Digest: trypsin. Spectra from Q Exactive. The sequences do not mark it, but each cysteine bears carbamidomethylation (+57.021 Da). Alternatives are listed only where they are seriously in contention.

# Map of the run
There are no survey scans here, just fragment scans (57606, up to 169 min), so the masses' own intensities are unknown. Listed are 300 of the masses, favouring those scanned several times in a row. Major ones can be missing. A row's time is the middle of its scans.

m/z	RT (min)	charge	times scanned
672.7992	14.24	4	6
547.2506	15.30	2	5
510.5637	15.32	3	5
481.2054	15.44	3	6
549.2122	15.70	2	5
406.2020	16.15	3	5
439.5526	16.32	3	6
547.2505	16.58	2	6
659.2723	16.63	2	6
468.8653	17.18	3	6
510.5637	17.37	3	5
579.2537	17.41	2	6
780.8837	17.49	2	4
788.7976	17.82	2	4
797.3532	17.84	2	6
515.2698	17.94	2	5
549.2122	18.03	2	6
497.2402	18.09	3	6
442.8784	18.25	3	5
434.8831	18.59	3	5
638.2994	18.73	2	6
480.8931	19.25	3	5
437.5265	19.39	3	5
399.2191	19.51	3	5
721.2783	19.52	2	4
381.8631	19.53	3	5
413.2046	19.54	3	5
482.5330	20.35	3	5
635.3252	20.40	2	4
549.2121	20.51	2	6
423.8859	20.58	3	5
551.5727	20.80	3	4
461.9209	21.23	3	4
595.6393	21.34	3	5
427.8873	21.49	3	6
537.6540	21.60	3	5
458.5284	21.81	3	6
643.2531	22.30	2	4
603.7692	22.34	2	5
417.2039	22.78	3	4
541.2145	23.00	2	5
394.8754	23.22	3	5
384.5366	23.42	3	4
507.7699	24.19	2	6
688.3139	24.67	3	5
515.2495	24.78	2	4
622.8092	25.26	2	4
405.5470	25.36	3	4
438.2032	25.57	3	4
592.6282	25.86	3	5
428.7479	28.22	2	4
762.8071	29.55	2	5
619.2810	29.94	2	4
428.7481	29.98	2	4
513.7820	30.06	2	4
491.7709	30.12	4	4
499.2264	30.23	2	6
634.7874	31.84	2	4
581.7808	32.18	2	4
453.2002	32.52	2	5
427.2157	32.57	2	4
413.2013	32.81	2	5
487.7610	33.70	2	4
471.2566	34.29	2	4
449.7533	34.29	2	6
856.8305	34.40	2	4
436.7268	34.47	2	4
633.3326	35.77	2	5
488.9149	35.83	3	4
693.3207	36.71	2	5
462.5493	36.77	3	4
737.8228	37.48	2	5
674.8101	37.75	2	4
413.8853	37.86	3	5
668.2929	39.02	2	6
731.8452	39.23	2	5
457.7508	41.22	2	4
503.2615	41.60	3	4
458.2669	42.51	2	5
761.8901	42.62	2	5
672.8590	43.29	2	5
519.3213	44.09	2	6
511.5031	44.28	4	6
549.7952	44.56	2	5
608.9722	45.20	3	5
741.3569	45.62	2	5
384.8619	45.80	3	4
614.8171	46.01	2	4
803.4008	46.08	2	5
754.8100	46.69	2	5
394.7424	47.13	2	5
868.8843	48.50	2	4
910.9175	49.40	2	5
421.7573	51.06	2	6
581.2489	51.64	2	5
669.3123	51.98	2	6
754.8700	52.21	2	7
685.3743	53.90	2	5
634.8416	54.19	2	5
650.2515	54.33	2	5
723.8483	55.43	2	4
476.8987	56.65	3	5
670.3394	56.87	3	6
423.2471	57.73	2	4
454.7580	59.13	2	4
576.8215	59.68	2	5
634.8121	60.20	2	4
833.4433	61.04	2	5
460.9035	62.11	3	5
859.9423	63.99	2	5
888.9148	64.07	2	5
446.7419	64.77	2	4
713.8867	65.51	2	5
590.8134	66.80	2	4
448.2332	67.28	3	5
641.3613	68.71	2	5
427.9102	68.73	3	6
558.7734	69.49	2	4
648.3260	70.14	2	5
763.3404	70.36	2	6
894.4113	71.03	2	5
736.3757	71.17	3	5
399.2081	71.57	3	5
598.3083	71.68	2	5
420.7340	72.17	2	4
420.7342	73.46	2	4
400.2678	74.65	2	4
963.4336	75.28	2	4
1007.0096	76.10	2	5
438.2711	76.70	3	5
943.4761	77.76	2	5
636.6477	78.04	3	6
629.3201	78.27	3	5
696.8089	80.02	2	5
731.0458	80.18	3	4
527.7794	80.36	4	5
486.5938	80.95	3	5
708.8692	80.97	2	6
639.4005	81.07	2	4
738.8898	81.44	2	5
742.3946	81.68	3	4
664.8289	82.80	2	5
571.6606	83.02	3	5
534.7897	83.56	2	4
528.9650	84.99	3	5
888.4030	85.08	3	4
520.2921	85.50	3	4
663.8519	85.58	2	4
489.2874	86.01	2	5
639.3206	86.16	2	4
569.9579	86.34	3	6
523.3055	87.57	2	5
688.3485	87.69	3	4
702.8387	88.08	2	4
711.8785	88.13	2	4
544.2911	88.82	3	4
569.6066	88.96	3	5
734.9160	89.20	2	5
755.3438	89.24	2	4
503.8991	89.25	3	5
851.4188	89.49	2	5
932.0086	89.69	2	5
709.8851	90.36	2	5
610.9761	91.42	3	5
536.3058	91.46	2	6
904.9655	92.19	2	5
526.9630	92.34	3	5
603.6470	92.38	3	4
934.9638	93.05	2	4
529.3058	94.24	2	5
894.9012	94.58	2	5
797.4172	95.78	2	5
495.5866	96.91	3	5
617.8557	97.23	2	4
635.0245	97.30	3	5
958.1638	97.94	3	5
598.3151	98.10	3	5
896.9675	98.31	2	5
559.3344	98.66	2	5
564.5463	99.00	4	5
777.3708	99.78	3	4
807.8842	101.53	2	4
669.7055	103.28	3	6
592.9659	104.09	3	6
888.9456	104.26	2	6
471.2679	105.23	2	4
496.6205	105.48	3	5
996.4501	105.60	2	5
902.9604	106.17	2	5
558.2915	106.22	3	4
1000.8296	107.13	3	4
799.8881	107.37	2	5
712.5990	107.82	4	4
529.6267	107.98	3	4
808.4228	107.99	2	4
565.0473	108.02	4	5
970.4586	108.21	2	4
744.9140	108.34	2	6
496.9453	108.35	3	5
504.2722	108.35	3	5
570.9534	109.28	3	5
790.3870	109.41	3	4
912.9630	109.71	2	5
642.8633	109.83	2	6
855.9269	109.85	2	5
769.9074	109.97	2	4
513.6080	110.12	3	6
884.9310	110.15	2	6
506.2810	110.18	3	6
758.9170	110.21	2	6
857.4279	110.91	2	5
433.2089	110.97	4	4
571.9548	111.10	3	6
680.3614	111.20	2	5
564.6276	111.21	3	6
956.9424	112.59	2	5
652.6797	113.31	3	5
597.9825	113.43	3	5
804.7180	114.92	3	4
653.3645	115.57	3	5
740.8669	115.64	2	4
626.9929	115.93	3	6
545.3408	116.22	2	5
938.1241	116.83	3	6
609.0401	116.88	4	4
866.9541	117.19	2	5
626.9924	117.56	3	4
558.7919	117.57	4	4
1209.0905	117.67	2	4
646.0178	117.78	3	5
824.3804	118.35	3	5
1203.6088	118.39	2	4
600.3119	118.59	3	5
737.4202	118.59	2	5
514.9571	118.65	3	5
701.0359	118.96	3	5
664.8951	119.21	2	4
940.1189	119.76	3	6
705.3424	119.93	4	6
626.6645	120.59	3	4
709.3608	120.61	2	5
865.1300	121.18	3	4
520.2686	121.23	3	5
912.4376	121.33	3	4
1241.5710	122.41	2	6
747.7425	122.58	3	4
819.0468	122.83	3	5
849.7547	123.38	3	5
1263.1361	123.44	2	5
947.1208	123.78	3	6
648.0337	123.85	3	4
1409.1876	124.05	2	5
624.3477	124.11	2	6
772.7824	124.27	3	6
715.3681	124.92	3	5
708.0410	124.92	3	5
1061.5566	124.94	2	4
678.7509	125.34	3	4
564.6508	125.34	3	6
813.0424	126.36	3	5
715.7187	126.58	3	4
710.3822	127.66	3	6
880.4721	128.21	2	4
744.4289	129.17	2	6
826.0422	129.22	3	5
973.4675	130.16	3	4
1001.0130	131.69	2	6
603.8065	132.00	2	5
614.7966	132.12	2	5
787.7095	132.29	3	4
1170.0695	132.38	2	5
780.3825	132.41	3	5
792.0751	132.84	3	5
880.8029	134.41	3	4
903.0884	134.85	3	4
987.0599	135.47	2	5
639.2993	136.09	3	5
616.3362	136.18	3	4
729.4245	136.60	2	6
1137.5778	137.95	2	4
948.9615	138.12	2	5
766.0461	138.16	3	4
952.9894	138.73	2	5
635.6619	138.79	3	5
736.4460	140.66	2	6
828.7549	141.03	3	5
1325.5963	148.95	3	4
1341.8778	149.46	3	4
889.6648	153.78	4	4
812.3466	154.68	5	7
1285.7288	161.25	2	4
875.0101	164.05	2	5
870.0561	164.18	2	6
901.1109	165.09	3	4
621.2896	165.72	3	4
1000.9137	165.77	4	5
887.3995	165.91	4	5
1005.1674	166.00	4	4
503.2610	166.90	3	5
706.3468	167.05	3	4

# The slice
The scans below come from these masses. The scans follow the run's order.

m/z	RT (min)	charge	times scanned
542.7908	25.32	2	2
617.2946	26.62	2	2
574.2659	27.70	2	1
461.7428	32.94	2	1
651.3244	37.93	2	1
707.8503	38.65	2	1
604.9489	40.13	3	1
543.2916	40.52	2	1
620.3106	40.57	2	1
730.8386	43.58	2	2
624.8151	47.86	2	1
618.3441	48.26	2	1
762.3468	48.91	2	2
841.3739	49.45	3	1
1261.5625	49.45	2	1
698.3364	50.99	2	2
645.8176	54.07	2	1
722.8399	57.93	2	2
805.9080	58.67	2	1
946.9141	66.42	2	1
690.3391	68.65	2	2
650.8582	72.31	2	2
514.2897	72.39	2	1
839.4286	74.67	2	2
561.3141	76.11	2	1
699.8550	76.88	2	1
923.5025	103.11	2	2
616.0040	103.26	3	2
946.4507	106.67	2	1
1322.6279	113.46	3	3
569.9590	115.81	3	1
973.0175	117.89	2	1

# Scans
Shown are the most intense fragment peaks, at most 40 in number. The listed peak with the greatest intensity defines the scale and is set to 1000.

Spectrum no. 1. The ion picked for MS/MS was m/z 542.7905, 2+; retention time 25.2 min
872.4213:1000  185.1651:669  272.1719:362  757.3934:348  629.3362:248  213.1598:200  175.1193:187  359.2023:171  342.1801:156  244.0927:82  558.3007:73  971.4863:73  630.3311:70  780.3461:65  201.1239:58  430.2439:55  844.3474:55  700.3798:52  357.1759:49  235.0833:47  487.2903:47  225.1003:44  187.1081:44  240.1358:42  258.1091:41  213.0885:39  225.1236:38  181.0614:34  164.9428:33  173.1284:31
Sequences that fit:
* IVDGAAQAPSR, probability 0.99
Ions assigned:
y1	175.1193
a2	185.1651
b2	213.1598
int DGA	244.0927
y3-NH3	342.1801
y3	359.2023
y4	430.2439
y5	558.3007
y6	629.3362
y7	700.3798
y8	757.3934
y9	872.4213
y10	971.4863

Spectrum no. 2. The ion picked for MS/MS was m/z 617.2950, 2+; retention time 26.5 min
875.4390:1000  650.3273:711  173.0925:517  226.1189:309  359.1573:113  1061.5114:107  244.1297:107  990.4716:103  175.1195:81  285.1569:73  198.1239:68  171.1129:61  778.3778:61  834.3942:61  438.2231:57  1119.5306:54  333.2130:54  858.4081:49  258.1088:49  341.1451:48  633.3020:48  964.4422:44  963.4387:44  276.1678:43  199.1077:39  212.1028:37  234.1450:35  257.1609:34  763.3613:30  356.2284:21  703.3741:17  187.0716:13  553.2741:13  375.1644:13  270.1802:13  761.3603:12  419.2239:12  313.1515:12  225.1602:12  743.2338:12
Sequences that fit:
* TAADPQPNYTR, probability 0.99
Ions assigned:
b2	173.0925
y1	175.1195
int AD	187.0716
int PN	212.1028
b3-H2O	226.1189
b3	244.1297
int AAD	258.1088
y2	276.1678
b4-H2O	341.1451
b4	359.1573
int PNY	375.1644
y7^2	438.2231
y4	553.2741
y5-NH3	633.3020
y5	650.3273
y6-NH3	761.3603
y7-NH3	858.4081
y7	875.4390
y8	990.4716
y9	1061.5114

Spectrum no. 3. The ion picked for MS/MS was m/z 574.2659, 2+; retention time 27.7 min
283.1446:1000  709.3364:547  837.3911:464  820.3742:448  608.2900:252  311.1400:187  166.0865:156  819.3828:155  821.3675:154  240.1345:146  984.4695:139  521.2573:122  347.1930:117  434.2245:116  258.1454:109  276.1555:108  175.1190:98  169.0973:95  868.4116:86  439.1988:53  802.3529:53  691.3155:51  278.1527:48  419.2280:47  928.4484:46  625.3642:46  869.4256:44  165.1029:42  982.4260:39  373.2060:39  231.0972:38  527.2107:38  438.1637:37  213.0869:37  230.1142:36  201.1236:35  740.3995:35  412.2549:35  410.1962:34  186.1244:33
Sequences that fit:
* YFQTSSSAEK, probability 0.99
Ions assigned:
int QT	230.1142
y2-H2O	258.1454
y2	276.1555
a2	283.1446
b2	311.1400
y3	347.1930
y8-H2O^2	410.1962
y4	434.2245
b3	439.1988
y5	521.2573
y6	608.2900
y7	709.3364
y8-H2O	819.3828
y8-NH3	820.3742
y8	837.3911
y9	984.4695

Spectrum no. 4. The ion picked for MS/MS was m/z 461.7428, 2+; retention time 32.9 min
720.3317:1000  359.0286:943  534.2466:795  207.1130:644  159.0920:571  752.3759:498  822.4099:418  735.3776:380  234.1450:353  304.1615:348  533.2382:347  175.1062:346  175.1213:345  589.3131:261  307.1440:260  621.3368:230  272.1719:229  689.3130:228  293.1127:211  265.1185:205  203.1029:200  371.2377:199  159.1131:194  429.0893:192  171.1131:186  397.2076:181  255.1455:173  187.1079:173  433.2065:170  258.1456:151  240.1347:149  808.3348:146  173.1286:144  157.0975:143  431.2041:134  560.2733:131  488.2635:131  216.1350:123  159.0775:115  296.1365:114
Sequences that fit:
* VSNSYVPR with an M+1 precursor, probability 0.99
Ions assigned:
a2	159.1131
y1	175.1213
b2	187.1079
y2-NH3	255.1455
y2	272.1719
y3	371.2377
b5-H2O	533.2382
b5-H2O+i	534.2466
y5	621.3368
y6	735.3776
y7	822.4099

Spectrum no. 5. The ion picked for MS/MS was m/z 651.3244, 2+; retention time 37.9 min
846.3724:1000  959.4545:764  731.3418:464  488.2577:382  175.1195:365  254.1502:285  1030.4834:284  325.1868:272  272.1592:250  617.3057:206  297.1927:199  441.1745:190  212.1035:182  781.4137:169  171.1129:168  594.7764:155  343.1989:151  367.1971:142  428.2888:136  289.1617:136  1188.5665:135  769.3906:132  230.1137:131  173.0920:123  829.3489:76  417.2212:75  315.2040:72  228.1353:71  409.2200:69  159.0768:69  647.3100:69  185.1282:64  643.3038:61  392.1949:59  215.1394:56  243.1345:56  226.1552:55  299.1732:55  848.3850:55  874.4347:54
Sequences that fit:
* LGTALDNEAQNR, probability 0.99
Ions assigned:
int GT	159.0768
b2	171.1129
int TA	173.0920
y1	175.1195
int AL	185.1282
int GTA-H2O	212.1035
int GTA	230.1137
b3-H2O	254.1502
b3	272.1592
y2	289.1617
a4	315.2040
b4-H2O	325.1868
b4	343.1989
y3	417.2212
y4	488.2577
y11^2	594.7764
y5	617.3057
y6	731.3418
y7-NH3	829.3489
y7	846.3724
y8	959.4545
y9	1030.4834
y11	1188.5665

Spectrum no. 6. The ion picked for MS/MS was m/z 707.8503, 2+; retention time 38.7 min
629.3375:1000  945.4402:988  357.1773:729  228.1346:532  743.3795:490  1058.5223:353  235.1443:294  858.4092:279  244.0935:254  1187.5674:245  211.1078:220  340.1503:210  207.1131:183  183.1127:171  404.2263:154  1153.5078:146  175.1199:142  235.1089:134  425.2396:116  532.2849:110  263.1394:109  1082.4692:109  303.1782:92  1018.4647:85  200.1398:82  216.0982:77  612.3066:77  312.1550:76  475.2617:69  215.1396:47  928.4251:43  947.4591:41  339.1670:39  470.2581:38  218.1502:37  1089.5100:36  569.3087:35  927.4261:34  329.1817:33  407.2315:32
Sequences that fit:
* LNELSDNPGATQR, probability 0.99
Ions assigned:
y1	175.1199
a2	200.1398
b2-NH3	211.1078
int NE-CO	216.0982
b2	228.1346
int NE	244.0935
y2	303.1782
a3	329.1817
b3-H2O	339.1670
b3-NH3	340.1503
b3	357.1773
y3	404.2263
b4	470.2581
y4	475.2617
y5	532.2849
y6-NH3	612.3066
y6	629.3375
y7	743.3795
y8	858.4092
y9-H2O	927.4261
y9	945.4402
y10	1058.5223
y11	1187.5674

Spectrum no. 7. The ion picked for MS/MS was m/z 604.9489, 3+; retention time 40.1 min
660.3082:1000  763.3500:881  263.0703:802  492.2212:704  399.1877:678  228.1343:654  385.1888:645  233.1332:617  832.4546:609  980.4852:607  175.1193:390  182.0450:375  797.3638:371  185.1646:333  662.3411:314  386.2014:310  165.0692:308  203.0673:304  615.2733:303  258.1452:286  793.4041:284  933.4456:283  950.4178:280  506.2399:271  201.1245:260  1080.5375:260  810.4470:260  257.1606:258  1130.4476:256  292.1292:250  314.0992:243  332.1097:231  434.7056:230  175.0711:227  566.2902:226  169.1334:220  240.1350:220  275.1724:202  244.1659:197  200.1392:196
Sequences that fit:
* DSFRPGHADYTYQQK, probability 0.99
Ions assigned:
a2	175.0711
b2	203.0673
y2-H2O	257.1606
y2-NH3	258.1452
y2	275.1724
y3-NH3	386.2014
b7^2	399.1877
b8^2	434.7056
b9^2	492.2212
b4	506.2399
y4	566.2902
b11-H2O^2	615.2733
b6	660.3082
b7	797.3638

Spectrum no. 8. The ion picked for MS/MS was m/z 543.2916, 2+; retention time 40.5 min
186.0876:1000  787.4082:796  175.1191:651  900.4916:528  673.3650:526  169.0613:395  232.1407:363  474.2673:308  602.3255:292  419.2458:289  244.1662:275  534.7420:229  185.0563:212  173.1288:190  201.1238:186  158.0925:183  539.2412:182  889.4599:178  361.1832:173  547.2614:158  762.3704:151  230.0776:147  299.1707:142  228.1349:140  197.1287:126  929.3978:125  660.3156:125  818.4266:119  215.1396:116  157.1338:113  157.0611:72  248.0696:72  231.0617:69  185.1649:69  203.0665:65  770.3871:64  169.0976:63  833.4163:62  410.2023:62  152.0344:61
Sequences that fit:
* GQLNAQLEGR, probability 0.90
Ions assigned:
a2	158.0925
b2-NH3	169.0613
y1	175.1191
b2	186.0876
int LN	228.1349
y2	232.1407
b3	299.1707
y3	361.1832
y4	474.2673
y5	602.3255
y6	673.3650
y7-NH3	770.3871
y7	787.4082
y8	900.4916

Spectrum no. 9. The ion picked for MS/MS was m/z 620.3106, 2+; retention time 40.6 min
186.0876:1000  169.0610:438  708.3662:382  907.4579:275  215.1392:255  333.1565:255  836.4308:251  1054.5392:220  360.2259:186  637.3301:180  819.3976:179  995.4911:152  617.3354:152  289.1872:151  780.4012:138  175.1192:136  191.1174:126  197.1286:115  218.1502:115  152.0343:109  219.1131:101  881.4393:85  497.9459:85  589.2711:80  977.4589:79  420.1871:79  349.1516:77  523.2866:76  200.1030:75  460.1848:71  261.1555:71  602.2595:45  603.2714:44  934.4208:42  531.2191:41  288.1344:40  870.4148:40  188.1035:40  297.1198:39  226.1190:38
Sequences that fit:
* GQFAQANYAAAK, probability 0.99
Ions assigned:
b2-NH3	169.0610
b2	186.0876
int FA-CO	191.1174
int AQ	200.1030
y2	218.1502
int FA	219.1131
y3	289.1872
b3	333.1565
int ANY	349.1516
y4	360.2259
int ANYA	420.1871
y5	523.2866
y6	637.3301
y7	708.3662
y8-NH3	819.3976
y8	836.4308
y9	907.4579
b9-NH3	934.4208
y10	1054.5392

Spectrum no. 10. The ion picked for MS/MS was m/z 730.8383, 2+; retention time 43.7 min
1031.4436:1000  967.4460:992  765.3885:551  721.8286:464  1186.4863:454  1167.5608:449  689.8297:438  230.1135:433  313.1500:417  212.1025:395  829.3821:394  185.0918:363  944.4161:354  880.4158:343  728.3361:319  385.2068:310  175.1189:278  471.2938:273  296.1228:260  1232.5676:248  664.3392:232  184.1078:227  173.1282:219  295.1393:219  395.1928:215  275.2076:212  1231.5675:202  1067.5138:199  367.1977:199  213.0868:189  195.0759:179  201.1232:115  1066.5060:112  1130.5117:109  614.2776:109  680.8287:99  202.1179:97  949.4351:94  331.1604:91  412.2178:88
Sequences that fit:
* QTTVSDTGTFTM(ox)R, probability 0.98
Ions assigned:
int TV-CO	173.1282
y1	175.1189
int TV	201.1232
a2	202.1179
b2-H2O	212.1025
b2-NH3	213.0868
b2	230.1135
b3-H2O	313.1500
b3	331.1604
b4-H2O	412.2178
b6-H2O	614.2776
y6-CH4SO	664.3392
parent-H2O^2	721.8286
y6	728.3361
y7-CH4SO	765.3885
y7	829.3821
y8-CH4SO	880.4158
y8	944.4161
y9-CH4SO	967.4460
y9	1031.4436
y10	1130.5117
y11-CH4SO	1167.5608
y11	1231.5675
y11+i	1232.5676

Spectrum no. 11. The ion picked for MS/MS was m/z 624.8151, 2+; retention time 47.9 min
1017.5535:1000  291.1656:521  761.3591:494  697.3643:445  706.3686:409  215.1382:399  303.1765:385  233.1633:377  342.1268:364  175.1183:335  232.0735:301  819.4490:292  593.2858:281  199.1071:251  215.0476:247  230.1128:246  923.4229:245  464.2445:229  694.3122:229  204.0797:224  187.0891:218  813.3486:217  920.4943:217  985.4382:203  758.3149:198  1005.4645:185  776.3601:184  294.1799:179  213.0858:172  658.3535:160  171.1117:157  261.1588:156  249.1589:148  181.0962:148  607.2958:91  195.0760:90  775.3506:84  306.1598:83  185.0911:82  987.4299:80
Sequences that fit:
* ACPTIIETSTR, probability 0.99
Ions assigned:
y1	175.1183
a2	204.0797
b2	232.0735
y4	464.2445
y5	593.2858
y6	706.3686
y7	819.4490
y8	920.4943
y9	1017.5535

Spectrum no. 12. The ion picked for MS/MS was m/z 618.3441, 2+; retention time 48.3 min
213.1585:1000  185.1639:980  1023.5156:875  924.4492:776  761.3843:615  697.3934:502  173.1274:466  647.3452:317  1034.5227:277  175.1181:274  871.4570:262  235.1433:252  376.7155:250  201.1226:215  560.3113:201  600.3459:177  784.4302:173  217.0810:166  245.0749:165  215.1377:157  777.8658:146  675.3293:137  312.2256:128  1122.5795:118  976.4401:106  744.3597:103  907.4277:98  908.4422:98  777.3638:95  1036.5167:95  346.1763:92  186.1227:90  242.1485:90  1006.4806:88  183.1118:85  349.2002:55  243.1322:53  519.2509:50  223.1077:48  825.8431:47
Sequences that fit:
* IVVYNSGTAGVR, probability 0.90
Ions assigned:
y1	175.1181
a2	185.1639
b2	213.1585
b3	312.2256
y6	560.3113
y7	647.3452
y8-NH3	744.3597
y8	761.3843
y9-NH3	907.4277
y9	924.4492
y10-NH3	1006.4806
y10	1023.5156
y11	1122.5795

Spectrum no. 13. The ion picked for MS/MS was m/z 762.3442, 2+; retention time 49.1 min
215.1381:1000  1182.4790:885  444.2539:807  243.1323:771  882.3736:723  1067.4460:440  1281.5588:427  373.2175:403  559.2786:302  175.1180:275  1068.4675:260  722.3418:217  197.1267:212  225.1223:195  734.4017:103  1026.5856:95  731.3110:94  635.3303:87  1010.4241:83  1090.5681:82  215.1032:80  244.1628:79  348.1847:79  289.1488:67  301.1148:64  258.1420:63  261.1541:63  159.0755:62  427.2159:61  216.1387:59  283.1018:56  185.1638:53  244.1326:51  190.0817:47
Sequences that fit:
* ELVDGQCYDAPTR, probability 0.99
Ions assigned:
y1	175.1180
int VD	215.1032
a2	215.1381
b2-H2O	225.1223
b2	243.1323
int DGQ	301.1148
y3	373.2175
y4	444.2539
y5	559.2786
y6	722.3418
y7	882.3736
y8	1010.4241
y9	1067.4460
y10	1182.4790

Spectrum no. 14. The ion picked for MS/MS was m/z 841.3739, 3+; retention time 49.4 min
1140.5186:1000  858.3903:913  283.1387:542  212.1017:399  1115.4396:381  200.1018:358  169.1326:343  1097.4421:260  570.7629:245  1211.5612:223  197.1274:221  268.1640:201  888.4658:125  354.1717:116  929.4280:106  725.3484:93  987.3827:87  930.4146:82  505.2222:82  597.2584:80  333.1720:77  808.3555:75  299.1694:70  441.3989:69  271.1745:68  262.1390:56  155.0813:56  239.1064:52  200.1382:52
Sequences that fit:
* GAAVADDEEEGAPVAPNAPNAAGDAKD, probability 0.90
Ions assigned:
int PV-CO	169.1326
int PV	197.1274
b3	200.1018
int AK	200.1382
int PN	212.1017
y2	262.1390
int APV	268.1640
a4	271.1745
int APN	283.1387
b4	299.1694
y3	333.1720
y5	505.2222
y12^2	570.7629
y9	858.3903
y10	929.4280
b10	987.3827
b12-H2O	1097.4421
b12	1115.4396
y12	1140.5186
y13	1211.5612

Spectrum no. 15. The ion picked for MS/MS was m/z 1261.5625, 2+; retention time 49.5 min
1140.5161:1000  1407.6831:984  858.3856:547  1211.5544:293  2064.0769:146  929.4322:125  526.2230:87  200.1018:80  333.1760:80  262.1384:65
The same neutral mass as scan 14, at another charge and at about the same time. Shared peaks include scan 14's b3, y2, y3, y9, y10, y12 and y13.
Sequences that fit:
* GAAVADDEEEGAPVAPNAPNAAGDAKD, probability 0.90
Ions assigned:
b3	200.1018
y2	262.1384
y3	333.1760
int PNAAGD	526.2230
y9	858.3856
y10	929.4322
y12	1140.5161
y13	1211.5544
y15	1407.6831

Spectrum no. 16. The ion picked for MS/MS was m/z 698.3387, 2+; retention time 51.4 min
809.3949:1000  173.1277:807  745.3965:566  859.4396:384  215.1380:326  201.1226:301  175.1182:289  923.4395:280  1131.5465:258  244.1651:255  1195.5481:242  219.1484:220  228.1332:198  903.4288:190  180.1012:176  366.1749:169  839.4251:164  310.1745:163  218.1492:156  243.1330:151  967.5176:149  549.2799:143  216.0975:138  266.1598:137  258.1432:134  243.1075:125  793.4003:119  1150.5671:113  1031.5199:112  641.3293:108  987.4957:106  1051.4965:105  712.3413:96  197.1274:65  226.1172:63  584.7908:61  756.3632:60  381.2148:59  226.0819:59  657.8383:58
Sequences that fit:
* SIGSQNPYNM(ox)IR, probability 0.99
Ions assigned:
a2	173.1277
y1	175.1182
b2	201.1226
int SQ	216.0975
int QN	243.1075
b3	258.1432
y4	549.2799
y5	712.3413
y6-CH4SO	745.3965
y6	809.3949
y7-CH4SO	859.4396
y7	923.4395
y8-CH4SO	987.4957
y8	1051.4965
y10-CH4SO	1131.5465
y10	1195.5481

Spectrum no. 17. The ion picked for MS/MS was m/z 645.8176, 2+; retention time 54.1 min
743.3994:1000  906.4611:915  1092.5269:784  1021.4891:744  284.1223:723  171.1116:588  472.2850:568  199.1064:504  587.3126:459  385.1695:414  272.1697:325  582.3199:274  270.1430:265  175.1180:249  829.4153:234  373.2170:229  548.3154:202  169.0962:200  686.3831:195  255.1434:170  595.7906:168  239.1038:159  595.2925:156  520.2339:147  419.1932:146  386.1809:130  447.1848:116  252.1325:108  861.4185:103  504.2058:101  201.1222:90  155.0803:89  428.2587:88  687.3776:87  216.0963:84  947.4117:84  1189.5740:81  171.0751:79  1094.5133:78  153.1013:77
Sequences that fit:
* TPADYGVDVTPR, probability 0.99
Ions assigned:
int PA	169.0962
a2	171.1116
y1	175.1180
b2	199.1064
int VT	201.1222
b3-H2O	252.1325
y2-NH3	255.1434
b3	270.1430
y2	272.1697
int PAD	284.1223
y3	373.2170
b4	385.1695
int PADY	447.1848
y4	472.2850
int PADYG	504.2058
y5	587.3126
y11^2	595.2925
y11^2+i	595.7906
y6	686.3831
y7	743.3994
y8	906.4611
y9	1021.4891
y10	1092.5269
y11	1189.5740

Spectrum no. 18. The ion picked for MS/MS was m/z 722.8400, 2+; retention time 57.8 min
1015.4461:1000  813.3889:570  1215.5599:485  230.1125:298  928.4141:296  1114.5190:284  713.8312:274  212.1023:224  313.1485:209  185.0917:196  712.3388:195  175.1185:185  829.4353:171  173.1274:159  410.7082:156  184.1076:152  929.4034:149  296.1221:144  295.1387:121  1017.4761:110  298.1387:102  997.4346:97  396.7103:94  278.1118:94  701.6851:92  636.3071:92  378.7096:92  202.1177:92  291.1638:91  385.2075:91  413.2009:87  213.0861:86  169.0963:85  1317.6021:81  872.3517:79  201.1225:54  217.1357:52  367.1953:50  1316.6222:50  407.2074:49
Relative to scan 10, this peptide measures about 16.00 Da lighter. Recurring here: scan 10's b2 and y1. Shifted by that mass: that scan's y6 to 712.3388, y7 to 813.3889, y8 to 928.4141, y9 to 1015.4461, y10 to 1114.5190.
Sequences that fit:
* QTTVSDTGTFTMR, probability 0.99
Ions assigned:
int TV-CO	173.1274
y1	175.1185
int TV	201.1225
a2	202.1177
b2-H2O	212.1023
b2-NH3	213.0861
b2	230.1125
b3-H2O	313.1485
y3	407.2074
b4-NH3	413.2009
y6	712.3388
parent-H2O^2	713.8312
y7	813.3889
y8	928.4141
y9-H2O	997.4346
y9	1015.4461
y10	1114.5190
y11	1215.5599
y12	1316.6222

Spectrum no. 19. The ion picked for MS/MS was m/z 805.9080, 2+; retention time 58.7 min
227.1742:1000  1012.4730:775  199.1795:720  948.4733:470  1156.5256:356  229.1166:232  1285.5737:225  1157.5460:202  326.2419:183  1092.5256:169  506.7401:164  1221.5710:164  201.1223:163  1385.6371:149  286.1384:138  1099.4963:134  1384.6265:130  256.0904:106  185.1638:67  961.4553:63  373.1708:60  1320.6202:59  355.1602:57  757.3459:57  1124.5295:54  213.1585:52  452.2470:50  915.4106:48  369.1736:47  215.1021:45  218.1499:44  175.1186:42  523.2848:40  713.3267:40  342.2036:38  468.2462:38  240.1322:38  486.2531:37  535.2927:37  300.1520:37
Sequences that fit:
* IIVEGSPGTSM(ox)ASFAK, probability 0.99
Ions assigned:
int IV-CO	185.1638
a2	199.1795
y2-NH3	201.1223
int IV	213.1585
y2	218.1499
b2	227.1742
int VE	229.1166
int VEG	286.1384
b3	326.2419
int IVE	342.2036
int VEGS	373.1708
y4	452.2470
y10^2	506.7401
y5	523.2848
y7	757.3459
y9	915.4106
y10-CH4SO	948.4733
y10	1012.4730
y12-CH4SO	1092.5256
y11	1099.4963
y12	1156.5256
y13-CH4SO	1221.5710
y13	1285.5737
y14	1384.6265
y14+i	1385.6371

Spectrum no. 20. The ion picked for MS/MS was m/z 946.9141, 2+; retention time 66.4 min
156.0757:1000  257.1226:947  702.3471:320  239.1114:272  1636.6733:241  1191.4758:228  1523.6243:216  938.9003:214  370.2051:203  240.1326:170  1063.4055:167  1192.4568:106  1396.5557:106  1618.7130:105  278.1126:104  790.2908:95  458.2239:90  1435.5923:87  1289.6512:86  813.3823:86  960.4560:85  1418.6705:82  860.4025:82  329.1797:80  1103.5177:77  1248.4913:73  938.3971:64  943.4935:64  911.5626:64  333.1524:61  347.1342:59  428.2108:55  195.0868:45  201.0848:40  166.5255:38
Sequences that fit:
* KEAEGCDCLQGFQLTH, probability 0.99
Ions assigned:
y1	156.0757
int EA	201.0848
y2-H2O	239.1114
b2-H2O	240.1326
y2	257.1226
b3	329.1797
int QGF	333.1524
y3	370.2051
b4	458.2239
y6	702.3471
b7	790.2908
y7-NH3	813.3823
parent-NH3^2	938.3971
y8	943.4935
b9	1063.4055
y9	1103.5177
b10	1191.4758
b11	1248.4913
y12	1435.5923
b13	1523.6243
b14-H2O	1618.7130
b14	1636.6733

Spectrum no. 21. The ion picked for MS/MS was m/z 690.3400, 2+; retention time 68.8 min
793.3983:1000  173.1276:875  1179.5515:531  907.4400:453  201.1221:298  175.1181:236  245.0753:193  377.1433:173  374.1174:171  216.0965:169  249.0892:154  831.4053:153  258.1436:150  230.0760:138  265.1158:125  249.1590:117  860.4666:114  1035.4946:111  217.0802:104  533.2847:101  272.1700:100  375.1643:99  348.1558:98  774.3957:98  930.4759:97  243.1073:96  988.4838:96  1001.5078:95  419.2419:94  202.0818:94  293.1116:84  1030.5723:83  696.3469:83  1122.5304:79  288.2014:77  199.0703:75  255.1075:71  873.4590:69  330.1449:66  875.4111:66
Relative to scan 16, this peptide measures about 16.00 Da lighter. The peaks in common include scan 16's b2, b3 and y1. Shifted by that mass: that scan's y4 to 533.2847, y5 to 696.3469, y6 to 793.3983, y7 to 907.4400, y8 to 1035.4946.
Sequences that fit:
* SIGSQNPYNMIR, probability 0.99
Ions assigned:
a2	173.1276
y1	175.1181
b2	201.1221
int SQ	216.0965
int QN	243.1073
b3	258.1436
y2	288.2014
int NPY	375.1643
y3	419.2419
y4	533.2847
y5	696.3469
y6	793.3983
y7	907.4400
y8	1035.4946
y9	1122.5304
y10	1179.5515

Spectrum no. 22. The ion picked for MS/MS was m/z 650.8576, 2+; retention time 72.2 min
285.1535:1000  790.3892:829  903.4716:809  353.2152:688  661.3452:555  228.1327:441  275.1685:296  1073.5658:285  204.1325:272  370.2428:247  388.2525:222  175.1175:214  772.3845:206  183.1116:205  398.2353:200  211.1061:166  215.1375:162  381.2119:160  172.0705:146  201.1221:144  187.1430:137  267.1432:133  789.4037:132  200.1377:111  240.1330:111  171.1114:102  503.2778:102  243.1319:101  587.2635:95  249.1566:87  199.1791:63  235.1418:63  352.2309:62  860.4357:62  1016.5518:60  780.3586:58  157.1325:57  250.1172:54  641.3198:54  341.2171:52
Sequences that fit:
* LNGLIEGTDLAGK, probability 0.99
Ions assigned:
int GL	171.1114
int NG	172.0705
a2	200.1377
y2	204.1325
b2-NH3	211.1061
int IE-CO	215.1375
b2	228.1327
int IE	243.1319
b3-H2O	267.1432
y3	275.1685
b3	285.1535
y4-H2O	370.2428
b4-NH3	381.2119
y4	388.2525
b4	398.2353
y5	503.2778
y7	661.3452
y8-H2O	772.3845
y8	790.3892
y9	903.4716
y10	1016.5518
y11	1073.5658

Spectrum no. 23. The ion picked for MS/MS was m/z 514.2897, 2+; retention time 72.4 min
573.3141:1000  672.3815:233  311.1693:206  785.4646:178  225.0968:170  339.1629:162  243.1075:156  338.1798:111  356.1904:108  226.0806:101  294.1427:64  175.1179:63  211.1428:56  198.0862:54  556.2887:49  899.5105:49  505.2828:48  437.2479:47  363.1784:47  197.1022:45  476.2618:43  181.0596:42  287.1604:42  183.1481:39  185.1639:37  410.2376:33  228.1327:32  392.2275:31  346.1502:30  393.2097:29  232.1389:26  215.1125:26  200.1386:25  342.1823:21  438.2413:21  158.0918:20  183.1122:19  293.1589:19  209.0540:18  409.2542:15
Sequences that fit:
* QNIVPLMGR, probability 0.99
Ions assigned:
y1-NH3	158.0918
y1	175.1179
int PL-CO	183.1481
int NI-CO	200.1386
int PL	211.1428
a2	215.1125
b2-H2O	225.0968
b2-NH3	226.0806
int NI	228.1327
y2	232.1389
b2	243.1075
y5^2	287.1604
b3-H2O	338.1798
b3-NH3	339.1629
int PLM	342.1823
y3-NH3	346.1502
b3	356.1904
y3	363.1784
b4-H2O	437.2479
y4	476.2618
parent-H2O^2	505.2828
y5-NH3	556.2887
y5	573.3141
y6	672.3815
y7	785.4646
y8	899.5105

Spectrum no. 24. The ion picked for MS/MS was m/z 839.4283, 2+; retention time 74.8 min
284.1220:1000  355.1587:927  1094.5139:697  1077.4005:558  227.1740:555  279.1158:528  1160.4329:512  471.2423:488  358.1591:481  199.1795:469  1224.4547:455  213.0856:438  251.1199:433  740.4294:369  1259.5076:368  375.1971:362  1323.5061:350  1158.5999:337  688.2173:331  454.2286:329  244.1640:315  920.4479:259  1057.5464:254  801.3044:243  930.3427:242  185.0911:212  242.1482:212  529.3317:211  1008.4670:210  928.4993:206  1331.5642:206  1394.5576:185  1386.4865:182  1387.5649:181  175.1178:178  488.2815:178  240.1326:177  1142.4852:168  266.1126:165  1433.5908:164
Sequences that fit:
* MFIQTESTPNPATLK, probability 0.90
Ions assigned:
a2	251.1199
b2	279.1158
y5	529.3317
y7	740.4294
y9	928.4993
y10	1057.5464
y11	1158.5999

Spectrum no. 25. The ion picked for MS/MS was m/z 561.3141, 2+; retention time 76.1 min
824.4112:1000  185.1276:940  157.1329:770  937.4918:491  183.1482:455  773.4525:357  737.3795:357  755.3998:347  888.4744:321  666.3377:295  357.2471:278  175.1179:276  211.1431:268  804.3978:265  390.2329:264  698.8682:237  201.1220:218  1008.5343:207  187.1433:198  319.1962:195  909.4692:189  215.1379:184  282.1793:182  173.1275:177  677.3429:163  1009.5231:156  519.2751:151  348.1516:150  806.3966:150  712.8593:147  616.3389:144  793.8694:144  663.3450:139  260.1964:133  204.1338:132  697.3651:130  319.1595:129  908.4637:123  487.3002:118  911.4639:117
Sequences that fit:
* IAISAFEAATK, probability 0.99
Ions assigned:
a2	157.1329
int IS-CO	173.1275
b2	185.1276
int IS	201.1220
y3	319.1962
int AFE	348.1516
y4	390.2329
y5	519.2751
y6	666.3377
y7	737.3795
y8-H2O	806.3966
y8	824.4112
y9	937.4918
y10	1008.5343

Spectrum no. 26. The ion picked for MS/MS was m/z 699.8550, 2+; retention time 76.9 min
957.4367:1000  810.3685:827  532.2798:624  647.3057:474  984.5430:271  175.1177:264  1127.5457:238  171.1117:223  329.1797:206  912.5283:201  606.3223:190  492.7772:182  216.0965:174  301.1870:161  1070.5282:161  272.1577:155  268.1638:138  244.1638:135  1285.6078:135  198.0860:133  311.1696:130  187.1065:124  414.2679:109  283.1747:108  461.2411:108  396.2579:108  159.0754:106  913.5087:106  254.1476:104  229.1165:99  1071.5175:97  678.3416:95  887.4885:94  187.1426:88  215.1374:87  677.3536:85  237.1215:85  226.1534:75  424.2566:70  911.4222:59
Sequences that fit:
* IGTGLFYDASAQR, probability 0.99
Ions assigned:
int GT	159.0754
b2	171.1117
y1	175.1177
int GTG-H2O	198.0860
int GTG	216.0965
a3	244.1638
b3-H2O	254.1476
b3	272.1577
a4	301.1870
b4-H2O	311.1696
b4	329.1797
b5-H2O	424.2566
y4	461.2411
y5	532.2798
y6	647.3057
y7	810.3685
y8	957.4367
y9	1070.5282
y10	1127.5457
y12	1285.6078

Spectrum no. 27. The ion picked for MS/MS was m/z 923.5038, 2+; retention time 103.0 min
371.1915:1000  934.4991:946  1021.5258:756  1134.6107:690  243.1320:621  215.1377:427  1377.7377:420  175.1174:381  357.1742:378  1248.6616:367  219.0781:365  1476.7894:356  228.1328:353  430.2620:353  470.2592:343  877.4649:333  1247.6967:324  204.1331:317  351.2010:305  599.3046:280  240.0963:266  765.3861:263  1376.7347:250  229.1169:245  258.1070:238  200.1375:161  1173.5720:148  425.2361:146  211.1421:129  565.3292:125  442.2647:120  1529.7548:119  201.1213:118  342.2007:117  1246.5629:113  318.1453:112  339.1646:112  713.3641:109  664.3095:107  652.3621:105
Sequences that fit:
* LEQVEILSGPQSTLFGK, probability 0.99
Ions assigned:
int QV-CO	200.1375
int LS	201.1213
y2	204.1331
a2	215.1377
int QV	228.1328
int VE	229.1169
int EQ-H2O	240.0963
b2	243.1320
int EQ	258.1070
int EQV-H2O	339.1646
int VEI	342.2007
y3	351.2010
int EQV	357.1742
b3	371.1915
a4	442.2647
b4	470.2592
y5	565.3292
b5	599.3046
y6	652.3621
y8	877.4649
y9	934.4991
y10	1021.5258
y11	1134.6107
y12	1247.6967
y13	1376.7347
y13+i	1377.7377

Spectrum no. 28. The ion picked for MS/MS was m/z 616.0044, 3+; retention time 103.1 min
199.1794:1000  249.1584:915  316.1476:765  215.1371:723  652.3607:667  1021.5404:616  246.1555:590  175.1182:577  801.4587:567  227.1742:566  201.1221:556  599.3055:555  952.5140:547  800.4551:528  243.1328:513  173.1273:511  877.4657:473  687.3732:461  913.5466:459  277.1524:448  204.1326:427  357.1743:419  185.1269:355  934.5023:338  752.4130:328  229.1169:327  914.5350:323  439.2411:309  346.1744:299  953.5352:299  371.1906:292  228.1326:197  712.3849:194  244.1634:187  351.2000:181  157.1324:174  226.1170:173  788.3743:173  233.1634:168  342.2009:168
Same neutral mass as scan 27, at another charge and at about the same time. Shared peaks include scan 27's b3, b5, y2, y3, y6, y8, y9 and y10.
Sequences that fit:
* LEQVEILSGPQSTLFGK, probability 0.99
Ions assigned:
y2	204.1326
a2	215.1371
b2	243.1328
int VEI	342.2009
y3	351.2000
int EQV	357.1743
b3	371.1906
y8^2	439.2411
b5	599.3055
y6	652.3607
b6	712.3849
y8	877.4657
y9	934.5023
b9-NH3	952.5140
y10	1021.5404

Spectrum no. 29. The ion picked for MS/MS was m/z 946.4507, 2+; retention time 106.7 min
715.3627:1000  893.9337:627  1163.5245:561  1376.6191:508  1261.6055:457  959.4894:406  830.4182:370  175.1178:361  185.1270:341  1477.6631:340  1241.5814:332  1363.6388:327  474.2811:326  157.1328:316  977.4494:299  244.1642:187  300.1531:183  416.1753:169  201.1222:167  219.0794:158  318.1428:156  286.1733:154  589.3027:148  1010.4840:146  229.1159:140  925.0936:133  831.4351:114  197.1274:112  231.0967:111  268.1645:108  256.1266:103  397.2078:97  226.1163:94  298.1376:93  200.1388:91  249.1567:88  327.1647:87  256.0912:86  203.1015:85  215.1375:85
Sequences that fit:
* ALTETDGNMEAAVDWLR, probability 0.99
Ions assigned:
a2	157.1328
y1	175.1178
b2	185.1270
b3-H2O	268.1645
b3	286.1733
b4-H2O	397.2078
y3	474.2811
y4	589.3027
y8	959.4894
y12	1376.6191
y13	1477.6631

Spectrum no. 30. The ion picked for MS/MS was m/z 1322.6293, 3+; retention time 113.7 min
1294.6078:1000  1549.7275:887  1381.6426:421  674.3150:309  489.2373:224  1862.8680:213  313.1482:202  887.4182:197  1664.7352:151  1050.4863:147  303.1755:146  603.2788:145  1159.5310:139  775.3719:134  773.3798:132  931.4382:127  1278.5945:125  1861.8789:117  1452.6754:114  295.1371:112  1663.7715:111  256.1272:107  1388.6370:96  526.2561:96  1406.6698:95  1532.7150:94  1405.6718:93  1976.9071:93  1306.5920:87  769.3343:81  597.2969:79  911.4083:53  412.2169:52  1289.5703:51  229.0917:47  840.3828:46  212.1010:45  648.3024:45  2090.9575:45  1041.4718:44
Sequences that fit: no peptide assigned

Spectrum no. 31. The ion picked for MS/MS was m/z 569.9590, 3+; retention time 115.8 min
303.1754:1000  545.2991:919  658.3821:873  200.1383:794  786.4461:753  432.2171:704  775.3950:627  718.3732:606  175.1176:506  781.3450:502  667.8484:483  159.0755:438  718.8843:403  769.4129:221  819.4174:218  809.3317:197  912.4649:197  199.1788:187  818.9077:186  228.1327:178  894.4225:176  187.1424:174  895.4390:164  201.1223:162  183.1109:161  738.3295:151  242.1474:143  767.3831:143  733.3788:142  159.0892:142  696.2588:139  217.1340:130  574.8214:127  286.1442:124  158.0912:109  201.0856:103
Sequences that fit:
* ASNTGENLLQLLEQR + a sodium ion in place of a proton (+21.982 Da) (site open), probability 0.90
Ions assigned:
y1-NH3	158.0912
b2	159.0755
y1	175.1176
int NL-CO	200.1383
int NL	228.1327
int LQ	242.1474
y2	303.1754
y3	432.2171
y4	545.2991
y5	658.3821
y11^2	667.8484
y12^2	718.3732
y6-NH3	769.4129
y13^2	775.3950
y6	786.4461
b8	809.3317
y14^2	818.9077

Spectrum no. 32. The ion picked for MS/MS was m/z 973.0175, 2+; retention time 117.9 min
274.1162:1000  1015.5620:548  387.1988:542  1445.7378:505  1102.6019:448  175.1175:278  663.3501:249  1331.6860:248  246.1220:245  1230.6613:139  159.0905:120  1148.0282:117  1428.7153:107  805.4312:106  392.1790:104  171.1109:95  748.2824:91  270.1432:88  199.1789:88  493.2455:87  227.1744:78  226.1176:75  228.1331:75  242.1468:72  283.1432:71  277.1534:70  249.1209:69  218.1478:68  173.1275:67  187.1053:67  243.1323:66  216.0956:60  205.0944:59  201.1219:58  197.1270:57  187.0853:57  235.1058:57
Sequences that fit:
* SWLINTQSPIAAGLGFNR, probability 0.99
Ions assigned:
W immonium	159.0905
int GL	171.1109
y1	175.1175
int LI-CO	199.1789
int GF	205.0944
int NT	216.0956
int LI	227.1744
int IN	228.1331
int AGL	242.1468
a2	246.1220
b2	274.1162
b3	387.1988
y4	493.2455
y6	663.3501
y8	805.4312
y10	1015.5620
y11	1102.6019
y12	1230.6613
y13	1331.6860
y14-NH3	1428.7153
y14	1445.7378

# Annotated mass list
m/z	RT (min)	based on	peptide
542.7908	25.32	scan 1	IVDGAAQAPSR
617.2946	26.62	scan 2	TAADPQPNYTR
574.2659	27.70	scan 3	YFQTSSSAEK
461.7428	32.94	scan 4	VSNSYVPR with an M+1 precursor
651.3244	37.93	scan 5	LGTALDNEAQNR
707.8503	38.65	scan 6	LNELSDNPGATQR
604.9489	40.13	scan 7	DSFRPGHADYTYQQK
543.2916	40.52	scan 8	GQLNAQLEGR
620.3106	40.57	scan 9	GQFAQANYAAAK
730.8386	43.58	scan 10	QTTVSDTGTFTM(ox)R
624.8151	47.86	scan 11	ACPTIIETSTR
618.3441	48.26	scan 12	IVVYNSGTAGVR
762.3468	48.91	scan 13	ELVDGQCYDAPTR
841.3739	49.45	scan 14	GAAVADDEEEGAPVAPNAPNAAGDAKD
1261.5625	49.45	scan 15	GAAVADDEEEGAPVAPNAPNAAGDAKD
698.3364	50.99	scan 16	SIGSQNPYNM(ox)IR
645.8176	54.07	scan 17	TPADYGVDVTPR
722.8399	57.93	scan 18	QTTVSDTGTFTMR
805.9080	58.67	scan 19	IIVEGSPGTSM(ox)ASFAK
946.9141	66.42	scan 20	KEAEGCDCLQGFQLTH
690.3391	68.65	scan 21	SIGSQNPYNMIR
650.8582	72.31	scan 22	LNGLIEGTDLAGK
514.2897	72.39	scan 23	QNIVPLMGR
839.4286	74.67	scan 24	MFIQTESTPNPATLK
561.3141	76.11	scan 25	IAISAFEAATK
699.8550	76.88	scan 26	IGTGLFYDASAQR
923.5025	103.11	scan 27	LEQVEILSGPQSTLFGK
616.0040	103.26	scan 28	LEQVEILSGPQSTLFGK
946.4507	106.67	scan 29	ALTETDGNMEAAVDWLR
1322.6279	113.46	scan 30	not assigned
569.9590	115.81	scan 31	ASNTGENLLQLLEQR plus a sodium ion in place of a proton (+21.982 Da), site not determined
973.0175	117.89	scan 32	SWLINTQSPIAAGLGFNR